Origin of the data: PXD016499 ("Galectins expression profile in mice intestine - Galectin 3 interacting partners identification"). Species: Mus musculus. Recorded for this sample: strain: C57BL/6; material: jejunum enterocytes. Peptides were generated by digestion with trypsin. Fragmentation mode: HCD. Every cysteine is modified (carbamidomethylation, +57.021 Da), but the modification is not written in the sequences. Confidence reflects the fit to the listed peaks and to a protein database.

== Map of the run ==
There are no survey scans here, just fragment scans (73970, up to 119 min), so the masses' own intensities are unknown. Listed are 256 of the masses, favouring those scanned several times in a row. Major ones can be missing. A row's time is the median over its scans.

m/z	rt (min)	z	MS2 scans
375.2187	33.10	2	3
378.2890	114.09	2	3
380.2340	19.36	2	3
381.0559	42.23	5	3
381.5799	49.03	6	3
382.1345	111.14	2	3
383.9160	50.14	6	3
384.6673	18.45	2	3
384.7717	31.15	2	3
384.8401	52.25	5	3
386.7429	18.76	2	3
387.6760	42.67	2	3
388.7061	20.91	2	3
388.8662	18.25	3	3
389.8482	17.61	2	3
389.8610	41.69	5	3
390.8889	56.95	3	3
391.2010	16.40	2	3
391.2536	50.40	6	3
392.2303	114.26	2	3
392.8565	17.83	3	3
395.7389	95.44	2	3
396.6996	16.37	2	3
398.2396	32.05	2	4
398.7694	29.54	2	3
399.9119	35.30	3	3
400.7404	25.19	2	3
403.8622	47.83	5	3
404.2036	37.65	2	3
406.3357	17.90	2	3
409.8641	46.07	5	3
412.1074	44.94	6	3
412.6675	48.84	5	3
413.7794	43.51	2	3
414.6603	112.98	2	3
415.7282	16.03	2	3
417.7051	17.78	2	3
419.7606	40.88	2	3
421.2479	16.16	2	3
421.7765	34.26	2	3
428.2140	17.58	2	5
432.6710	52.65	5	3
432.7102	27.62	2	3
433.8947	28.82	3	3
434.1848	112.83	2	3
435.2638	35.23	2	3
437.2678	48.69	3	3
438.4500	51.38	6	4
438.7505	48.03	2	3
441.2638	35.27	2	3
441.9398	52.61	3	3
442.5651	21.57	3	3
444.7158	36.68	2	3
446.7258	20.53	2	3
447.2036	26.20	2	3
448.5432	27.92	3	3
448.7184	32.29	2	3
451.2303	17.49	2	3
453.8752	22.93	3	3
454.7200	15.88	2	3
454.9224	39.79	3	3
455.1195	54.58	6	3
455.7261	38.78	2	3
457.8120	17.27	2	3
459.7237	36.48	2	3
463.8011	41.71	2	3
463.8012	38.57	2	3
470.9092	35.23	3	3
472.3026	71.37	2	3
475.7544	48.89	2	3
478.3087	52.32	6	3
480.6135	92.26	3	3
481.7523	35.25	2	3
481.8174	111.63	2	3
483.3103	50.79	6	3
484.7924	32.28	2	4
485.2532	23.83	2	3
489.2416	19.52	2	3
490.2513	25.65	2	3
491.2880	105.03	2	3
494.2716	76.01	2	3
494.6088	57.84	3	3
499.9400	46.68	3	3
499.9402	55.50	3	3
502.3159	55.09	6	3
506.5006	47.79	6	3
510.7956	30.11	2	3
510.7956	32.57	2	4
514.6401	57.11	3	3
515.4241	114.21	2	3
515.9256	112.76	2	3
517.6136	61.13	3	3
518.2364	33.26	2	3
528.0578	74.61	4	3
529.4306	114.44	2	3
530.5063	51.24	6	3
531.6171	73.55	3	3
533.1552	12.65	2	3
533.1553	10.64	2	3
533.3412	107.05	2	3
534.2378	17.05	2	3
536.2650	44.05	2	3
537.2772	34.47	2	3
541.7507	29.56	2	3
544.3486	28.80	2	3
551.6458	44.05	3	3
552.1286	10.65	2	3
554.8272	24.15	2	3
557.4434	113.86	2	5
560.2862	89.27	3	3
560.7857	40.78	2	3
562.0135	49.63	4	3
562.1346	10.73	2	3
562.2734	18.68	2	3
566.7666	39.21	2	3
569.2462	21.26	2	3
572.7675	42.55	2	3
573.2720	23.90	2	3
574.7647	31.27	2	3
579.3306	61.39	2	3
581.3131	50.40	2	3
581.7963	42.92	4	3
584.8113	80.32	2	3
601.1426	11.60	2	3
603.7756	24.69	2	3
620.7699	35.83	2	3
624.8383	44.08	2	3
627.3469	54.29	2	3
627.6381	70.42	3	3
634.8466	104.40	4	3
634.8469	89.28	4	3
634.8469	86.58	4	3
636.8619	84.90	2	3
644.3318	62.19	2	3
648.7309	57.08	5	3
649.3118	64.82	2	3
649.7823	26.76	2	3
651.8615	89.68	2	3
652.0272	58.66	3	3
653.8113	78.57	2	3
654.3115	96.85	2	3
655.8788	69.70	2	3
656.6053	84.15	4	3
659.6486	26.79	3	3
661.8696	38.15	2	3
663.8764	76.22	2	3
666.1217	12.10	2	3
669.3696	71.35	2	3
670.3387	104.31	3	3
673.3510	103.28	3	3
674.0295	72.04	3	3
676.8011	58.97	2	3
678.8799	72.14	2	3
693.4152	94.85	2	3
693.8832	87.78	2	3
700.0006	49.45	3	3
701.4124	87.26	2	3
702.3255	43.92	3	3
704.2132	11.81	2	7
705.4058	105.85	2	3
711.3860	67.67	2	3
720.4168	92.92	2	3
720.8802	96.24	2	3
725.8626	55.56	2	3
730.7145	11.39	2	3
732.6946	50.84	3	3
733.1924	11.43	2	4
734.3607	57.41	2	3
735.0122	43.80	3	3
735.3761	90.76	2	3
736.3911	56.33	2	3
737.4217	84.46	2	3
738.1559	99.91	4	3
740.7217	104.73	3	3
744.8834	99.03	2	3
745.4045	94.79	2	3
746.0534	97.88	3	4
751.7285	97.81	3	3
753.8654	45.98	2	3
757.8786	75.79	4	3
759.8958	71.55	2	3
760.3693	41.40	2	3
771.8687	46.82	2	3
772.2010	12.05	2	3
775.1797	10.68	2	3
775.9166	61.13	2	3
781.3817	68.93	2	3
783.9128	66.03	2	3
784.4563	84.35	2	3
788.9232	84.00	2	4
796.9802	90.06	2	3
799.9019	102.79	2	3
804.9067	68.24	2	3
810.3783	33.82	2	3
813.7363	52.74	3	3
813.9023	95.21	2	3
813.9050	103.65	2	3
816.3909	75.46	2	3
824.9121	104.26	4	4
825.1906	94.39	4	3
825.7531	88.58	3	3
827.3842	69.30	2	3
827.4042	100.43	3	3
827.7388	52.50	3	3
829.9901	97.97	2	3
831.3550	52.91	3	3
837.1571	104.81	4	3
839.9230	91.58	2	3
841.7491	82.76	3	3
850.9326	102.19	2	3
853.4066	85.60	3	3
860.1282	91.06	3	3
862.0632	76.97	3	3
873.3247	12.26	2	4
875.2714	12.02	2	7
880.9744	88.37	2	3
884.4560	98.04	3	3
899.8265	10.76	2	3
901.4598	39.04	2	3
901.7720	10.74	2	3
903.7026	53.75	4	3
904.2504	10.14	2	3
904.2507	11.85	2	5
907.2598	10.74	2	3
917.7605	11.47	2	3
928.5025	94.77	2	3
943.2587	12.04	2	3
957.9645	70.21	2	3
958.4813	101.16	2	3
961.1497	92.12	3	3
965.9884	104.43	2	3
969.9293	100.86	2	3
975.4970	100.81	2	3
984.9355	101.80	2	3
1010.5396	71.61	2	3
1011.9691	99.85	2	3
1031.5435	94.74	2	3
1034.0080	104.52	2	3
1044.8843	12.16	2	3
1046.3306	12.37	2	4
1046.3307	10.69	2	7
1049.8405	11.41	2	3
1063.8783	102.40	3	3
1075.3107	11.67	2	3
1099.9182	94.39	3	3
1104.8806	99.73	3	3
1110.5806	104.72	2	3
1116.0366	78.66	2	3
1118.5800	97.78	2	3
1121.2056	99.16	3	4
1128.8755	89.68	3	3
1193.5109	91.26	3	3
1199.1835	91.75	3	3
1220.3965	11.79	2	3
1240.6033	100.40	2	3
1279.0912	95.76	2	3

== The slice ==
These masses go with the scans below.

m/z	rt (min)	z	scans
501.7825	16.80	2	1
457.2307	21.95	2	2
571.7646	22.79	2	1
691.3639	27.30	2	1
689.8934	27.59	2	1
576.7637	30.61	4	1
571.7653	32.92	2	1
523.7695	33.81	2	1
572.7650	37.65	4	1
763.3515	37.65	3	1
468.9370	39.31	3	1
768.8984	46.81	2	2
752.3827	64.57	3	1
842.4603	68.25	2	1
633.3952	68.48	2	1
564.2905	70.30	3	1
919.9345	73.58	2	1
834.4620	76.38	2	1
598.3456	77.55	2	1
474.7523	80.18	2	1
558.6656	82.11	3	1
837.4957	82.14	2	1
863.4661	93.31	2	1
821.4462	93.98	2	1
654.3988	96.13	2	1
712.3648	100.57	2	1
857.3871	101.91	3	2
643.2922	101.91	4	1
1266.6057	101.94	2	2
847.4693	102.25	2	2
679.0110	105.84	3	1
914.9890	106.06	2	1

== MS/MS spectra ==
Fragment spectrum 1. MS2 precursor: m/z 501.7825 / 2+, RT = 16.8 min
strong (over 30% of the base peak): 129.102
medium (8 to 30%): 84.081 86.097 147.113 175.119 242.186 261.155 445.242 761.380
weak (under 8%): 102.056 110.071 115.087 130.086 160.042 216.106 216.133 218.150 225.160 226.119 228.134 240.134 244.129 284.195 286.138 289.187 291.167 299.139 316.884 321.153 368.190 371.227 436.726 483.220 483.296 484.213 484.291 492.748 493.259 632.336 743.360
Match: LKEGSNINK (prob. 0.99)
Matched peaks:
immonium K-17 84.08
immonium L/I 86.10
immonium E 102.06
y1-18 129.10
y1-17 130.09
y1 147.11
b2-17 225.16
b2 242.19
y2-17 244.13
y2 261.16
b3 371.23
y8-17^2 436.73
y8^2 445.24
y6 632.34
y7 761.38

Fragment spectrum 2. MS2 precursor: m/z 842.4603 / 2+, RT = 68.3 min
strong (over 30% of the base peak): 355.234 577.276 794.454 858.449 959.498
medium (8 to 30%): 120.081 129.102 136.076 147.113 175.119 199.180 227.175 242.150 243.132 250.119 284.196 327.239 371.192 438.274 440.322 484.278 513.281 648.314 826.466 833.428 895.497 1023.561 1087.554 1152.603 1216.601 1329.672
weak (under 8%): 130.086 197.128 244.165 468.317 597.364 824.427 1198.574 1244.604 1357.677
Match: LLGALEQTPLAPM[+15.9949]ASR (prob. 0.99)
Matched peaks:
y1 175.12
a2 199.18
b2 227.18
internal LGA 242.15
internal LE 243.13
b3 284.20
a4 327.24
b4 355.23
internal LEQ 371.19
a5 440.32
b5 468.32
y5-64 513.28
y5 577.28
b6 597.36
y6 648.31
y8-64 794.45
b8 826.47
y8 858.45
y9-64 895.50
y9 959.50
y10-64 1023.56
y10 1087.55
y11-64 1152.60
y11 1216.60
y12 1329.67

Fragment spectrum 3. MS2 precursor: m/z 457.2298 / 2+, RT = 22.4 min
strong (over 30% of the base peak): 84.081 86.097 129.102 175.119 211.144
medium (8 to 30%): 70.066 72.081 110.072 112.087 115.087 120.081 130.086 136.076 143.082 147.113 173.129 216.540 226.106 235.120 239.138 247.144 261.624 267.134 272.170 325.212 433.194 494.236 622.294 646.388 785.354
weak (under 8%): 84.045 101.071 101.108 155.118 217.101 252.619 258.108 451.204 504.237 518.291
Match: KYQFGDR (prob. 0.98)
Matched peaks:
immonium Q-17 84.05
immonium K-17 84.08
immonium Q 101.07
a1 101.11
immonium R-17 112.09
immonium F 120.08
immonium Y 136.08
y1 175.12
y4 494.24
y5 622.29
y6 785.35

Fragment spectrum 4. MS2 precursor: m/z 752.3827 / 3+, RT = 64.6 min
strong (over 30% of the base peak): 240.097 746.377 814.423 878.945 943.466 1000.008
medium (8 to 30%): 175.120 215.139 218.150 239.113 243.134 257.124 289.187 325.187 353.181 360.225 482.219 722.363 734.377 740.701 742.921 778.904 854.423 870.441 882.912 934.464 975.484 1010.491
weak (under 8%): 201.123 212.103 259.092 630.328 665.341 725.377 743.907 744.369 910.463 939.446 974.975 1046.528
Match: QQLEEALNAAREEEGNLAAAK (prob. 0.99)
Matched peaks:
y2-17 201.12
internal LE-28 215.14
y2 218.15
b2-18 239.11
b2-17 240.10
internal LE 243.13
b2 257.12
internal EE 259.09
y3 289.19
b3-17 353.18
y4 360.23
b4-17 482.22
y13^2 665.34
y14^2 722.36
p-18^3 746.38
y15^2 778.90
y16^2 814.42
y17^2 878.95
b16-18^2 882.91
y18-18^2 934.46
b17-18^2 939.45
y18^2 943.47
b18-18^2 974.98
b18-18^2 iso1 975.48
y19^2 1000.01
b19-18^2 1010.49

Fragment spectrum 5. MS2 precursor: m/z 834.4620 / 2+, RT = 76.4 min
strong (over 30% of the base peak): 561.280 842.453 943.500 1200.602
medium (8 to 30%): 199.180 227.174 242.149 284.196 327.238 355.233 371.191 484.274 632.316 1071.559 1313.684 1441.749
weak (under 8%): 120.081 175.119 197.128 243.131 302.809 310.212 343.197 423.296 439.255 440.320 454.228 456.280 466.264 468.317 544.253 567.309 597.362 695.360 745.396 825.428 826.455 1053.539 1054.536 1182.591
Against scan 2, this peptide measures about 16.00 Da lighter. Shared peaks include scan 2's b2, b3, b4, b5, b6 and y1. Shifted by that mass: that scan's y5 to 561.28, y6 to 632.32, y8 to 842.45, y9 to 943.50, y10 to 1071.56.
Match: LLGALEQTPLAPMASR (prob. 0.99)
Matched peaks:
y1 175.12
a2 199.18
b2 227.17
internal LGA 242.15
internal LE 243.13
b3 284.20
a4 327.24
b4 355.23
internal LEQ 371.19
a5 440.32
b5 468.32
y5-17 544.25
y5 561.28
b6 597.36
y6 632.32
y7 745.40
y8-17 825.43
y8 842.45
y9 943.50
y10-18 1053.54
y10-17 1054.54
y10 1071.56
y11-18 1182.59
y11 1200.60
y12 1313.68
y14 1441.75

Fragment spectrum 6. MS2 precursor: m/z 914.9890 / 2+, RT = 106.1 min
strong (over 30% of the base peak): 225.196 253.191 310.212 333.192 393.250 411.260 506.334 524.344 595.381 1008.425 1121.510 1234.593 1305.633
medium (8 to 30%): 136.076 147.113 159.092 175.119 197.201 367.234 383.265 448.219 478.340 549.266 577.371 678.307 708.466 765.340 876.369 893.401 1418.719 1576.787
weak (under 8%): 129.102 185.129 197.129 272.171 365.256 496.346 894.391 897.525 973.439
Match: [+26.0157]-ILGTLALIDQSETDWK (prob. 0.90)
Matched peaks:
y1-18 129.10
y1 147.11
immonium W 159.09
internal LA 185.13
a2 225.20
b2 253.19
b3 310.21
y2 333.19
a4 383.27
b4-18 393.25
b4 411.26
y3 448.22
a5 496.35
b5-18 506.33
b5 524.34
y4 549.27
b6-18 577.37
b6 595.38
y5 678.31
b7 708.47
y6 765.34
y7-17 876.37
y7 893.40
y8 1008.43
y9 1121.51
y10 1234.59
y11 1305.63
y12 1418.72
y14 1576.79

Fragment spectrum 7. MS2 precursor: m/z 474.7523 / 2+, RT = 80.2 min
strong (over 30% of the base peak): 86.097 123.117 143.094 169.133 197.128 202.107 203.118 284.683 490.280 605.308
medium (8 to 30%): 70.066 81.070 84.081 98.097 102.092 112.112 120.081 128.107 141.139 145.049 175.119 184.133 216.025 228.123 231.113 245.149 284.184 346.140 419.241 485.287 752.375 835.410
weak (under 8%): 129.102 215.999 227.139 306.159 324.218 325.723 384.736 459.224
Match: [+26.0157]-IGFDAIMR (prob. 0.55)
Matched peaks:
immonium L/I 86.10
a1 112.11
immonium F 120.08
a2 169.13
y1 175.12
b2 197.13
y2 306.16
y3 419.24
b4 459.22
y4 490.28
y5 605.31
y6 752.38

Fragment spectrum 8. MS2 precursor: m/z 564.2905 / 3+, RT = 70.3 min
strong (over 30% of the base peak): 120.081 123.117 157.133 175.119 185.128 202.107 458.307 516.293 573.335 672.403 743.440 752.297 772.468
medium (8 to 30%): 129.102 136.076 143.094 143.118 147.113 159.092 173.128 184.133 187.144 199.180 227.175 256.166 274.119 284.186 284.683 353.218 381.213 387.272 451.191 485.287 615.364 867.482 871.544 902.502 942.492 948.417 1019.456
Match: DWPHESPVAVDALVR (prob. 0.99)
Matched peaks:
immonium W 159.09
y1 175.12
a2 274.12
y3 387.27
internal PHES 451.19
y4 458.31
y5 573.34
y6 672.40
y7 743.44
b6 752.30
b8 948.42
b9 1019.46

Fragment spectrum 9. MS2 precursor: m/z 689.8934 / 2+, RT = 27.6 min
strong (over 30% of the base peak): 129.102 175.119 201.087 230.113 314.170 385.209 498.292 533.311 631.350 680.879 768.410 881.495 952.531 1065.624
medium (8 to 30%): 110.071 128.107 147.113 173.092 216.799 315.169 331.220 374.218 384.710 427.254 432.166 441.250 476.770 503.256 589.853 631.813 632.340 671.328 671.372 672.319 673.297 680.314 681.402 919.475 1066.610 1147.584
Match: EAILAIHKEAQR (prob. 0.99)
Matched peaks:
immonium H 110.07
a2 173.09
y1 175.12
b2 201.09
b3 314.17
y3 374.22
y6^2 384.71
b4 427.25
y7^2 441.25
y8^2 476.77
b5 498.29
y4 503.26
y9^2 533.31
y10^2 589.85
y5 631.35
y6 768.41
y7 881.50
y8 952.53
y9 1065.62

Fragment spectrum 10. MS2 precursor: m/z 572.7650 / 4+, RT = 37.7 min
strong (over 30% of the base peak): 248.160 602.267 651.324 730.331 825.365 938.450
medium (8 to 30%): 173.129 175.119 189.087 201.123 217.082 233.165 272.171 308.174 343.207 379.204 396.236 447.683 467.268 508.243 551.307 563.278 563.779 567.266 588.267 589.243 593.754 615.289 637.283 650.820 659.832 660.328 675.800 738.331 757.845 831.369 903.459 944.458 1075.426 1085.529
Match: KSEEDGKEYHFISTEEMTK (prob. 0.99)
Matched peaks:
internal IS-28 173.13
internal ST 189.09
internal IS 201.12
internal SE 217.08
y2 248.16
y3 379.20
y4 508.24
y14^3 567.27
b5 589.24
b10-17^2 593.75
b10^2 602.27
y5 637.28
b11^2 675.80
y6 738.33
y12^2 757.85
y7 825.37
y8 938.45
y9 1085.53

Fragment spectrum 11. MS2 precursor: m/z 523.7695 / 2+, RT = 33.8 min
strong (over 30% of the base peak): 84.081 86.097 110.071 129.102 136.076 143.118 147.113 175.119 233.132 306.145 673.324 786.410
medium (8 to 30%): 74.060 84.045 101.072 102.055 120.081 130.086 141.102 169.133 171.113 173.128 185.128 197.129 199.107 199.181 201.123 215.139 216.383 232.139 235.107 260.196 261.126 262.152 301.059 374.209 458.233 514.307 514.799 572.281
Match: M[+15.9949]ILTNPEGR (prob. 0.99)
Matched peaks:
immonium T 74.06
immonium E-18 84.05
immonium L/I 86.10
immonium E 102.06
y1 175.12
b2-64 197.13
y2 232.14
a2 233.13
b2 261.13
b3 374.21
y4 458.23
y5 572.28
y6 673.32
y7 786.41

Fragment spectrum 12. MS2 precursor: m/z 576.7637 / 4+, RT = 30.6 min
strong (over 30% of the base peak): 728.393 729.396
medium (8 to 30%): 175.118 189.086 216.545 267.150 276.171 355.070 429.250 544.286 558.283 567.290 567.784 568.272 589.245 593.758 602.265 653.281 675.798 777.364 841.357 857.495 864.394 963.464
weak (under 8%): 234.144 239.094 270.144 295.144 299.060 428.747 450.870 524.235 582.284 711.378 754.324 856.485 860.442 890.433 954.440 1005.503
Relative to scan 10, the neutral mass is about 15.99 Da heavier. Shared peaks include scan 10's b5, b10^2 and b11^2. Shifted by that mass: that scan's y4 to 524.24, y5 to 653.28, y6 to 754.32, y7 to 841.36, y8 to 954.44.
Match: KSEEDGKEYHFISTEEM[+15.9949]TK (prob. 0.90)
Matched peaks:
b11^3 450.87
y4 524.24
b5 589.25
b10^2 602.27
y5 653.28
b11^2 675.80
y6 754.32
y7-64 777.36
y7 841.36
y8 954.44

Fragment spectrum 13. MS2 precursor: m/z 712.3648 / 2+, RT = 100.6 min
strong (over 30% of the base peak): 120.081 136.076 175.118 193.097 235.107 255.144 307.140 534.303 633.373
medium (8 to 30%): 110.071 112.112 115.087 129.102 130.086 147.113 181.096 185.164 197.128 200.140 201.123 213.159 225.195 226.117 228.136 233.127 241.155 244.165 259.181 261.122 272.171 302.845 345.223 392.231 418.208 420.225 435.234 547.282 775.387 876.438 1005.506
Match: no reliable match

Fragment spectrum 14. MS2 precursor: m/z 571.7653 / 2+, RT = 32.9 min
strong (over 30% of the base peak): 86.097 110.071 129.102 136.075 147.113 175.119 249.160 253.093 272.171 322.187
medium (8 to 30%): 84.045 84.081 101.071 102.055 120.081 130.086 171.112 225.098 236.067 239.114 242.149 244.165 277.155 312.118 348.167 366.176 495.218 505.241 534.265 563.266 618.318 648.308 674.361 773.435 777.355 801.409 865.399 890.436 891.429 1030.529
Match: DHLENPDFR (prob. 0.99)
Matched peaks:
immonium E-18 84.05
immonium L/I 86.10
immonium E 102.06
immonium H 110.07
immonium F 120.08
y1 175.12
a2 225.10
b2 253.09
y2 322.19
b3-18 348.17
b3 366.18
b4 495.22
y8-18^2 505.24
y4 534.27
y5 648.31
y6 777.36
y7 890.44

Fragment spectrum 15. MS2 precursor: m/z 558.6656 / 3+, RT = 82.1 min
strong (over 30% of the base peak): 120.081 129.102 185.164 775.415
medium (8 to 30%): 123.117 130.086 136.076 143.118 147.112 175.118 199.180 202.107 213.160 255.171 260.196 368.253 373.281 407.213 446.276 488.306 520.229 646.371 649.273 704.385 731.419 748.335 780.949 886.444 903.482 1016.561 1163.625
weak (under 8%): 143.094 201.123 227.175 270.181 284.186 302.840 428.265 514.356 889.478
Match: LVGLKFLQASEDLLK (prob. 0.99)
Matched peaks:
immonium F 120.08
y1-18 129.10
y1-17 130.09
y1 147.11
a2 185.16
internal LL-28 199.18
b2 213.16
internal LL 227.18
y2 260.20
b3 270.18
y3 373.28
internal GLKF 446.28
y4 488.31
y11^2 646.37
y6 704.39
y13^2 731.42
y7 775.42
y14^2 780.95
y8-17 886.44
y8 903.48
y9 1016.56
y10 1163.63

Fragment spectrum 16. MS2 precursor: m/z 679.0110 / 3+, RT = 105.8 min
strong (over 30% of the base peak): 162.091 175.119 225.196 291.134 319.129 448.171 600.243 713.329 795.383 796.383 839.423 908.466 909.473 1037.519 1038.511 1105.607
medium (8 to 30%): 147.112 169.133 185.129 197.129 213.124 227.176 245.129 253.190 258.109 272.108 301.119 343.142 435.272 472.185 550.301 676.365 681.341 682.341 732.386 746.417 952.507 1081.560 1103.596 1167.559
Match: no peptide assigned

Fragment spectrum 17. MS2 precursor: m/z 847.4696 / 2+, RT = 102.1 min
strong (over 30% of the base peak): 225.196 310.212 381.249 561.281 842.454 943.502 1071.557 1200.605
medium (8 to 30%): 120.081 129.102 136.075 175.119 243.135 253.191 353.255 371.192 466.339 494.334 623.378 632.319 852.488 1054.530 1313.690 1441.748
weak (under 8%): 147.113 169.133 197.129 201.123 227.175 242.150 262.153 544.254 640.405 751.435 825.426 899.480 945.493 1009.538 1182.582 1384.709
Relative to scan 5, this peptide measures about 26.02 Da heavier. Shared peaks include that scan's y5, y6, y8, y9, y10, y11, y12 and y14. Shifted by that mass: scan 5's b2 to 253.19, b3 to 310.21, b4 to 381.25, b5 to 494.33, b6 to 623.38.
Match: [+26.0157]-LLGALEQTPLAPMASR (prob. 0.90)
Matched peaks:
y1 175.12
a2 225.20
internal LGA 242.15
internal LE 243.14
b2 253.19
y2 262.15
b3 310.21
a4 353.26
internal LEQ 371.19
b4 381.25
a5 466.34
b5 494.33
y5-17 544.25
y5 561.28
b6 623.38
y6 632.32
b7 751.44
y8-17 825.43
y8 842.45
b8 852.49
y9 943.50
y10-17 1054.53
y10 1071.56
y11-18 1182.58
y11 1200.61
y12 1313.69
y14 1441.75

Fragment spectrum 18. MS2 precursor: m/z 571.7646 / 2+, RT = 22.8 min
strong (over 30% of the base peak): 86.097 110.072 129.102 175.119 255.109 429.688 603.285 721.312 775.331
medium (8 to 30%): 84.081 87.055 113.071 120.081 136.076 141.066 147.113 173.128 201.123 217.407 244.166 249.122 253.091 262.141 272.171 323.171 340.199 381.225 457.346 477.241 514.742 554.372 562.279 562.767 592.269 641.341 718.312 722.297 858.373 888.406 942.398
Match: [+26.0157]-GGNIGDGGGAADR (prob. 0.85)
Matched peaks:
immonium L/I 86.10
immonium N 87.06
a2 113.07
b2 141.07
y1 175.12
b3 255.11
y7 603.29
y8 718.31
y9 775.33

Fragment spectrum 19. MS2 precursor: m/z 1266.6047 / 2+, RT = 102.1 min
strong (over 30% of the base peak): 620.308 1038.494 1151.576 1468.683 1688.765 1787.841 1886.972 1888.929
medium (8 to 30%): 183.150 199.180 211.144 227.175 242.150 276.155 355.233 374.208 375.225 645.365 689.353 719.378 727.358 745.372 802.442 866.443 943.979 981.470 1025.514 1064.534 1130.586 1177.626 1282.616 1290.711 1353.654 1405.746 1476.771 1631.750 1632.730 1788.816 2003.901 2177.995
Match: ILQSSSEVGYDAMLGDFVNMVEK (prob. 0.99)
Matched peaks:
a2 199.18
b2 227.18
internal LQ 242.15
y2 276.16
b3 355.23
y3 375.23
y5 620.31
y6 719.38
b7-18 727.36
b7 745.37
y7 866.44
y8 981.47
y9 1038.49
b10 1064.53
y10 1151.58
y11 1282.62
y12 1353.65
y13 1468.68
y14 1631.75
y15 1688.77
y16 1787.84
y18 2003.90

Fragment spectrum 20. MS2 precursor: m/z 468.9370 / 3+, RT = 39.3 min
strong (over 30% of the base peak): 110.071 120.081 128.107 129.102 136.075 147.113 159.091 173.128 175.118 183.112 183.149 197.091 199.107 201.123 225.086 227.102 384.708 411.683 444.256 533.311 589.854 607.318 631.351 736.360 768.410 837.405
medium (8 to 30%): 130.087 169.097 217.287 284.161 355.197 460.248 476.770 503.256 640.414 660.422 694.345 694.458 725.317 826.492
Compared with scan 9, this peptide measures about 26.02 Da heavier. The peaks in common include scan 9's y1, y4, y5, y6, y6^2, y8^2, y9^2 and y10^2. Moved by the same mass: that scan's b2 to 227.10.
Match: [+26.0157]-EAILAIHKEAQR (prob. 0.85)
Matched peaks:
immonium H 110.07
y1 175.12
a2 199.11
b2 227.10
y6^2 384.71
y8^2 476.77
y4 503.26
y9^2 533.31
y10^2 589.85
y5 631.35
y6 768.41

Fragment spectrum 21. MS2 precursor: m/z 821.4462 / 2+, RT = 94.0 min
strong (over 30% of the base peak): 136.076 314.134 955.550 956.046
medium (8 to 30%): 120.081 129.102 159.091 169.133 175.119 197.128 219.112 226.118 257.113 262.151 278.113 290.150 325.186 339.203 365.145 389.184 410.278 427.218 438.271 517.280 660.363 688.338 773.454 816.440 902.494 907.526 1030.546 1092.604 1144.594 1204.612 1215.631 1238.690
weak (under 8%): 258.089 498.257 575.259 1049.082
Match: VPQLPGFSWIKPCL (prob. 0.90)
Matched peaks:
immonium F 120.08
immonium W 159.09
a2 169.13
b2 197.13
b3 325.19
internal PQL 339.20
y3 389.18
a4 410.28
b4 438.27
y4 517.28
internal PGFSW 575.26
y6 816.44
y10 1204.61

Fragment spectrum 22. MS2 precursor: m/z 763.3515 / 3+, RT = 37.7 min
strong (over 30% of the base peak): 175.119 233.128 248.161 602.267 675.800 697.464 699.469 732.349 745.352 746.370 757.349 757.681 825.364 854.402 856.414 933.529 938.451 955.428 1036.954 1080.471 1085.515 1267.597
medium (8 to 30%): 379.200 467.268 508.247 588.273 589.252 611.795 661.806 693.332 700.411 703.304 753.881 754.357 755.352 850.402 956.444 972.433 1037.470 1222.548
Same neutral mass as scan 10, in a different charge state and at about the same time. Shared peaks include scan 10's b10^2, b11^2, y2, y3, y4, y7, y8 and y9.
Match: KSEEDGKEYHFISTEEMTK (prob. 0.99)
Matched peaks:
y2 248.16
y3 379.20
y4 508.25
b5 589.25
b10^2 602.27
y10^2 611.80
b11^2 675.80
y11^2 693.33
b12^2 732.35
p-18^3 757.35
p-17^3 757.68
y7 825.36
y14^2 850.40
y8 938.45
b16^2 955.43
y16^2 972.43
y17^2 1036.95
y18^2 1080.47
y9 1085.52

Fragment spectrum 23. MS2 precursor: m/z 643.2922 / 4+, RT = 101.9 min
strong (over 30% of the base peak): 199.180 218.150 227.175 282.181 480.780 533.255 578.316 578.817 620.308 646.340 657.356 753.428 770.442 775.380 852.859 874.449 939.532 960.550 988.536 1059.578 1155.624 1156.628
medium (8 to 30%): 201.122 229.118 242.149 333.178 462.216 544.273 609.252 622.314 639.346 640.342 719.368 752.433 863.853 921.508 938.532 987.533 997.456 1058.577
Match: ILQSSSEVGYDAMLGDFVNMVEK, carrying a calcium ion in place of two protons (+37.947 Da) at an undetermined site (prob. 0.40)
Matched peaks:
a2 199.18
b2 227.18
y5 620.31
y6 719.37
y15^2 863.85

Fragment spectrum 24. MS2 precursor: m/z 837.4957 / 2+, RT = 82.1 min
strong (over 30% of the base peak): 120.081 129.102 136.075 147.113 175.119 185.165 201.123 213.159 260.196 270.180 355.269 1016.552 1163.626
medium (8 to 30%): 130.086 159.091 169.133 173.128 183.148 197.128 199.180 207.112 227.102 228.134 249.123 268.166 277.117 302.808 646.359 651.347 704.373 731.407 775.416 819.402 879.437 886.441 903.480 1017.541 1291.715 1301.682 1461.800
Same neutral mass as scan 15, in a different charge state and at about the same time. The peaks in common include scan 15's y2, y6, y7, y8, y9, y10, y11^2 and y13^2.
Match: LVGLKFLQASEDLLK (prob. 0.99)
Matched peaks:
immonium F 120.08
y1-18 129.10
y1-17 130.09
y1 147.11
a2 185.17
b2 213.16
y2 260.20
b3 270.18
y3-18 355.27
y11^2 646.36
b12^2 651.35
y6 704.37
y13^2 731.41
y7 775.42
y8-17 886.44
y8 903.48
y9 1016.55
y10 1163.63
y11 1291.72

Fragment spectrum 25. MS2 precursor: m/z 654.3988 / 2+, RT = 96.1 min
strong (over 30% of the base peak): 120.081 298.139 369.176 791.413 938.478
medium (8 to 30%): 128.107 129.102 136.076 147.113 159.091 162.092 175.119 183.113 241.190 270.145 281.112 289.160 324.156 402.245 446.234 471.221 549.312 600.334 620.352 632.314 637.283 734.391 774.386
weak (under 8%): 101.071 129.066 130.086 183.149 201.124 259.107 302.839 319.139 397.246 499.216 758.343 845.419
Match: [+42.0106]-LLQVLVPQVEK (prob. 0.40)
Matched peaks:
immonium Q 101.07
a1 128.11
y1-18 129.10
y1-17 130.09
y1 147.11
a2 241.19
b3 397.25
y5 600.33

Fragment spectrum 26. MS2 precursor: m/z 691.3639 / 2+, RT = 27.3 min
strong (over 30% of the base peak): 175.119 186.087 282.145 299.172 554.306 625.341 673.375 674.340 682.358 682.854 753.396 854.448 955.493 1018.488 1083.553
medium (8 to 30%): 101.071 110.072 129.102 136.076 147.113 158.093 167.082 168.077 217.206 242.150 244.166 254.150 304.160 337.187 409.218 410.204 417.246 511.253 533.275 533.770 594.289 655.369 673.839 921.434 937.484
Match: QGLQTTQAHLER (prob. 0.99)
Matched peaks:
a1 101.07
immonium H 110.07
a2 158.09
b2-18 168.08
y1 175.12
b2 186.09
internal LQ 242.15
b3-17 282.15
b3 299.17
y2 304.16
b4-18 409.22
b4-17 410.20
y3 417.25
b5-17 511.25
y9-18^2 533.28
y9-17^2 533.77
y4 554.31
y5 625.34
p-18^2 682.36
p-17^2 682.85
y6 753.40
y7 854.45
y8-18 937.48
y8 955.49
y9 1083.55

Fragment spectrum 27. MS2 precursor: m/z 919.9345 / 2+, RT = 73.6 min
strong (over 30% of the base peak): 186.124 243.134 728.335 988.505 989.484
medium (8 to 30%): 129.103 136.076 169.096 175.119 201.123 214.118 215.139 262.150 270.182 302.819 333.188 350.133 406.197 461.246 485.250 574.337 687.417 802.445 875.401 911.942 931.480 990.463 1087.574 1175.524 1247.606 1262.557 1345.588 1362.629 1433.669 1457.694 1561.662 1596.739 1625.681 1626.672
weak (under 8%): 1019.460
Match: IEYADCVGEDLLQASR (prob. 0.99)
Matched peaks:
immonium Y 136.08
y1 175.12
a2 215.14
b2 243.13
y2 262.15
y3 333.19
internal YAD 350.13
b3 406.20
y4 461.25
y6 687.42
y7 802.45
y8 931.48
y9 988.51
y10 1087.57
y11 1247.61
y12 1362.63
y13 1433.67
y14 1596.74
Further peaks fit a co-eluting peptide: NVSEM[+15.9949]SWNFGGEYFR [z=2] - b2 214.12, y3 485.25, y6 728.34, y7 875.40, y9 1175.52, y10 1262.56

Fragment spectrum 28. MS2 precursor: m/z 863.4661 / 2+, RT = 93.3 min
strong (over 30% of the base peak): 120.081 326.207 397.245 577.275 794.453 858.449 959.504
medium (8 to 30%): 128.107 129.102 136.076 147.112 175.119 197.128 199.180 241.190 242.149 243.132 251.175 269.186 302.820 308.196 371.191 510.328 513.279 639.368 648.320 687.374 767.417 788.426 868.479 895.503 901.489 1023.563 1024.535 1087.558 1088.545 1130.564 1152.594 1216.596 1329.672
Against scan 2, this peptide measures about 42.01 Da heavier. The peaks in common include scan 2's y1, y5, y6, y8, y9, y10, y11 and y12. Moved by the same mass: scan 2's b2 to 269.19, b3 to 326.21, b4 to 397.25, b5 to 510.33, b6 to 639.37.
Match: [+42.0106]-LLGALEQTPLAPM[+15.9949]ASR (prob. 0.85)
Matched peaks:
a1 128.11
y1 175.12
a2 241.19
internal LGA 242.15
internal LE 243.13
b2-18 251.18
b2 269.19
b3-18 308.20
b3 326.21
internal LEQ 371.19
b4 397.25
b5 510.33
y5-64 513.28
y5 577.28
b6 639.37
y6 648.32
b7 767.42
y8-64 794.45
y8 858.45
b8 868.48
y9-64 895.50
y9 959.50
y10-64 1023.56
y10 1087.56
y11-64 1152.59
y11 1216.60
y12 1329.67

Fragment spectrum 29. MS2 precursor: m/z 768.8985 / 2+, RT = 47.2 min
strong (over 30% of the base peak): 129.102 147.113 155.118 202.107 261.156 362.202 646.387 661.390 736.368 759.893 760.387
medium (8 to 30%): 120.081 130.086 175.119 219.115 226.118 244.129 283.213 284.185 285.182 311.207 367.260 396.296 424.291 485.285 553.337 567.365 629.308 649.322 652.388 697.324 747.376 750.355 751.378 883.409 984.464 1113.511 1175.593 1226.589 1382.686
Match: [+26.0157]-KGVLETFSGTETNK (prob. 0.90)
Matched peaks:
immonium F 120.08
y1-18 129.10
y1-17 130.09
y1 147.11
b1 155.12
y2-17 244.13
y2 261.16
a3 283.21
b3 311.21
y3 362.20
a4 396.30
b4 424.29
b5 553.34
p-18^2 759.89
p-17^2 760.39
y8 883.41
y9 984.46
y10 1113.51
b11 1175.59
y11 1226.59
y13 1382.69

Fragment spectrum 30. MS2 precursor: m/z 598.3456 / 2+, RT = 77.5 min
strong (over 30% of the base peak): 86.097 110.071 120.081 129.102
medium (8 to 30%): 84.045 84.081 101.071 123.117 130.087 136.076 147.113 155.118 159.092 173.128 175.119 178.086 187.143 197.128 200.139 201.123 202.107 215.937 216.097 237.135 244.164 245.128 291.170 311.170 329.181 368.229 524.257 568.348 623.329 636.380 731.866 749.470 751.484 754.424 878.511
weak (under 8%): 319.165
Match: LSQIWTVHVL (prob. 0.99)
Matched peaks:
immonium Q-17 84.05
immonium L/I 86.10
immonium Q 101.07
immonium H 110.07
immonium W 159.09
a2 173.13
b2 201.12
b3-18 311.17
b3 329.18
y3 368.23
internal WTVH 524.26
y5 568.35
y6 754.42

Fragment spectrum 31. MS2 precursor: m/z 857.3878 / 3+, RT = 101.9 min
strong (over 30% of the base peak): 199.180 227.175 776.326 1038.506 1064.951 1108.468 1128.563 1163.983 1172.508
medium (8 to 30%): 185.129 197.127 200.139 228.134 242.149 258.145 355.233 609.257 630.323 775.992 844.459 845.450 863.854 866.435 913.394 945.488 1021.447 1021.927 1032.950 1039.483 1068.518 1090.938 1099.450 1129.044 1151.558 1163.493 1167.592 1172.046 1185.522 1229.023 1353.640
Relative to scan 19, the neutral mass is about 37.95 Da heavier. Shared peaks include scan 19's b2, b3, y7, y9, y10 and y12.
Match: ILQSSSEVGYDAMLGDFVNMVEK and a calcium ion in place of two protons (+37.947 Da), position not fixed by the fragments (prob. 0.90)
Matched peaks:
a2 199.18
b2 227.18
internal LQ 242.15
y2-18 258.15
b3 355.23
y15^2 863.85
y7 866.44
y16^2 913.39
y18^2 1021.45
y9 1038.51
y19^2 1064.95
y20-18^2 1099.45
y20^2 1108.47
y10 1151.56
y21-18^2 1163.49
y21-17^2 1163.98
y21^2 1172.51
y22^2 1229.02
y12 1353.64

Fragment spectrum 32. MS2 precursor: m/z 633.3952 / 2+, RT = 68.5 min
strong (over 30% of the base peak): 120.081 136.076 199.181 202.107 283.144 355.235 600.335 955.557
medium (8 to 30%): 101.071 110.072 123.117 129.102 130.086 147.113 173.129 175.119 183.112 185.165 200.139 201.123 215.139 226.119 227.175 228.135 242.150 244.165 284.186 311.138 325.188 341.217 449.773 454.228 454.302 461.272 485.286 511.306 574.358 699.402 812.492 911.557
Match: LLQVLVPQVEK (prob. 0.99)
Matched peaks:
immonium Q 101.07
y1-18 129.10
y1-17 130.09
y1 147.11
a2 199.18
b2 227.18
internal VPQ 325.19
internal LQV 341.22
b3 355.24
internal PQVE 454.23
b4 454.30
y9-18^2 511.31
y5 600.34
y6 699.40
y7 812.49
y8 911.56

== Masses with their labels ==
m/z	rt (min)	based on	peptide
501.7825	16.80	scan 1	LKEGSNINK
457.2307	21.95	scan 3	KYQFGDR
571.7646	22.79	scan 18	[+26.0157]-GGNIGDGGGAADR
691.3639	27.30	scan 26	QGLQTTQAHLER
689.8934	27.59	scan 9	EAILAIHKEAQR
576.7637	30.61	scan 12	KSEEDGKEYHFISTEEM[+15.9949]TK
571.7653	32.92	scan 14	DHLENPDFR
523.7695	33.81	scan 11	M[+15.9949]ILTNPEGR
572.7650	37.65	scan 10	KSEEDGKEYHFISTEEMTK
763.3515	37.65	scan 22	KSEEDGKEYHFISTEEMTK
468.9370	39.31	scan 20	[+26.0157]-EAILAIHKEAQR
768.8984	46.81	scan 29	[+26.0157]-KGVLETFSGTETNK
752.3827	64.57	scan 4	QQLEEALNAAREEEGNLAAAK
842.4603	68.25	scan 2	LLGALEQTPLAPM[+15.9949]ASR
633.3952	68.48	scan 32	LLQVLVPQVEK
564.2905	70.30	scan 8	DWPHESPVAVDALVR
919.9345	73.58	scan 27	IEYADCVGEDLLQASR
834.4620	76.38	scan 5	LLGALEQTPLAPMASR
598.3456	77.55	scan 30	LSQIWTVHVL
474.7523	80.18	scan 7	[+26.0157]-IGFDAIMR (uncertain)
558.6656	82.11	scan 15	LVGLKFLQASEDLLK
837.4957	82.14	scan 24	LVGLKFLQASEDLLK
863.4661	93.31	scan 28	[+42.0106]-LLGALEQTPLAPM[+15.9949]ASR
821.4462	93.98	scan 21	VPQLPGFSWIKPCL
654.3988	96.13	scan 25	[+42.0106]-LLQVLVPQVEK (only a guess)
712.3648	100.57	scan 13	unknown
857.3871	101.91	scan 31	ILQSSSEVGYDAMLGDFVNMVEK, carrying a calcium ion in place of two protons (+37.947 Da) at an undetermined site
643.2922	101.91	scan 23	ILQSSSEVGYDAMLGDFVNMVEK + a calcium ion in place of two protons (+37.947 Da) (site open) (only a guess)
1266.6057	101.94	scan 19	ILQSSSEVGYDAMLGDFVNMVEK
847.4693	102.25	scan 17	[+26.0157]-LLGALEQTPLAPMASR
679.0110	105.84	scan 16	unknown
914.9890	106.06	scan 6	[+26.0157]-ILGTLALIDQSETDWK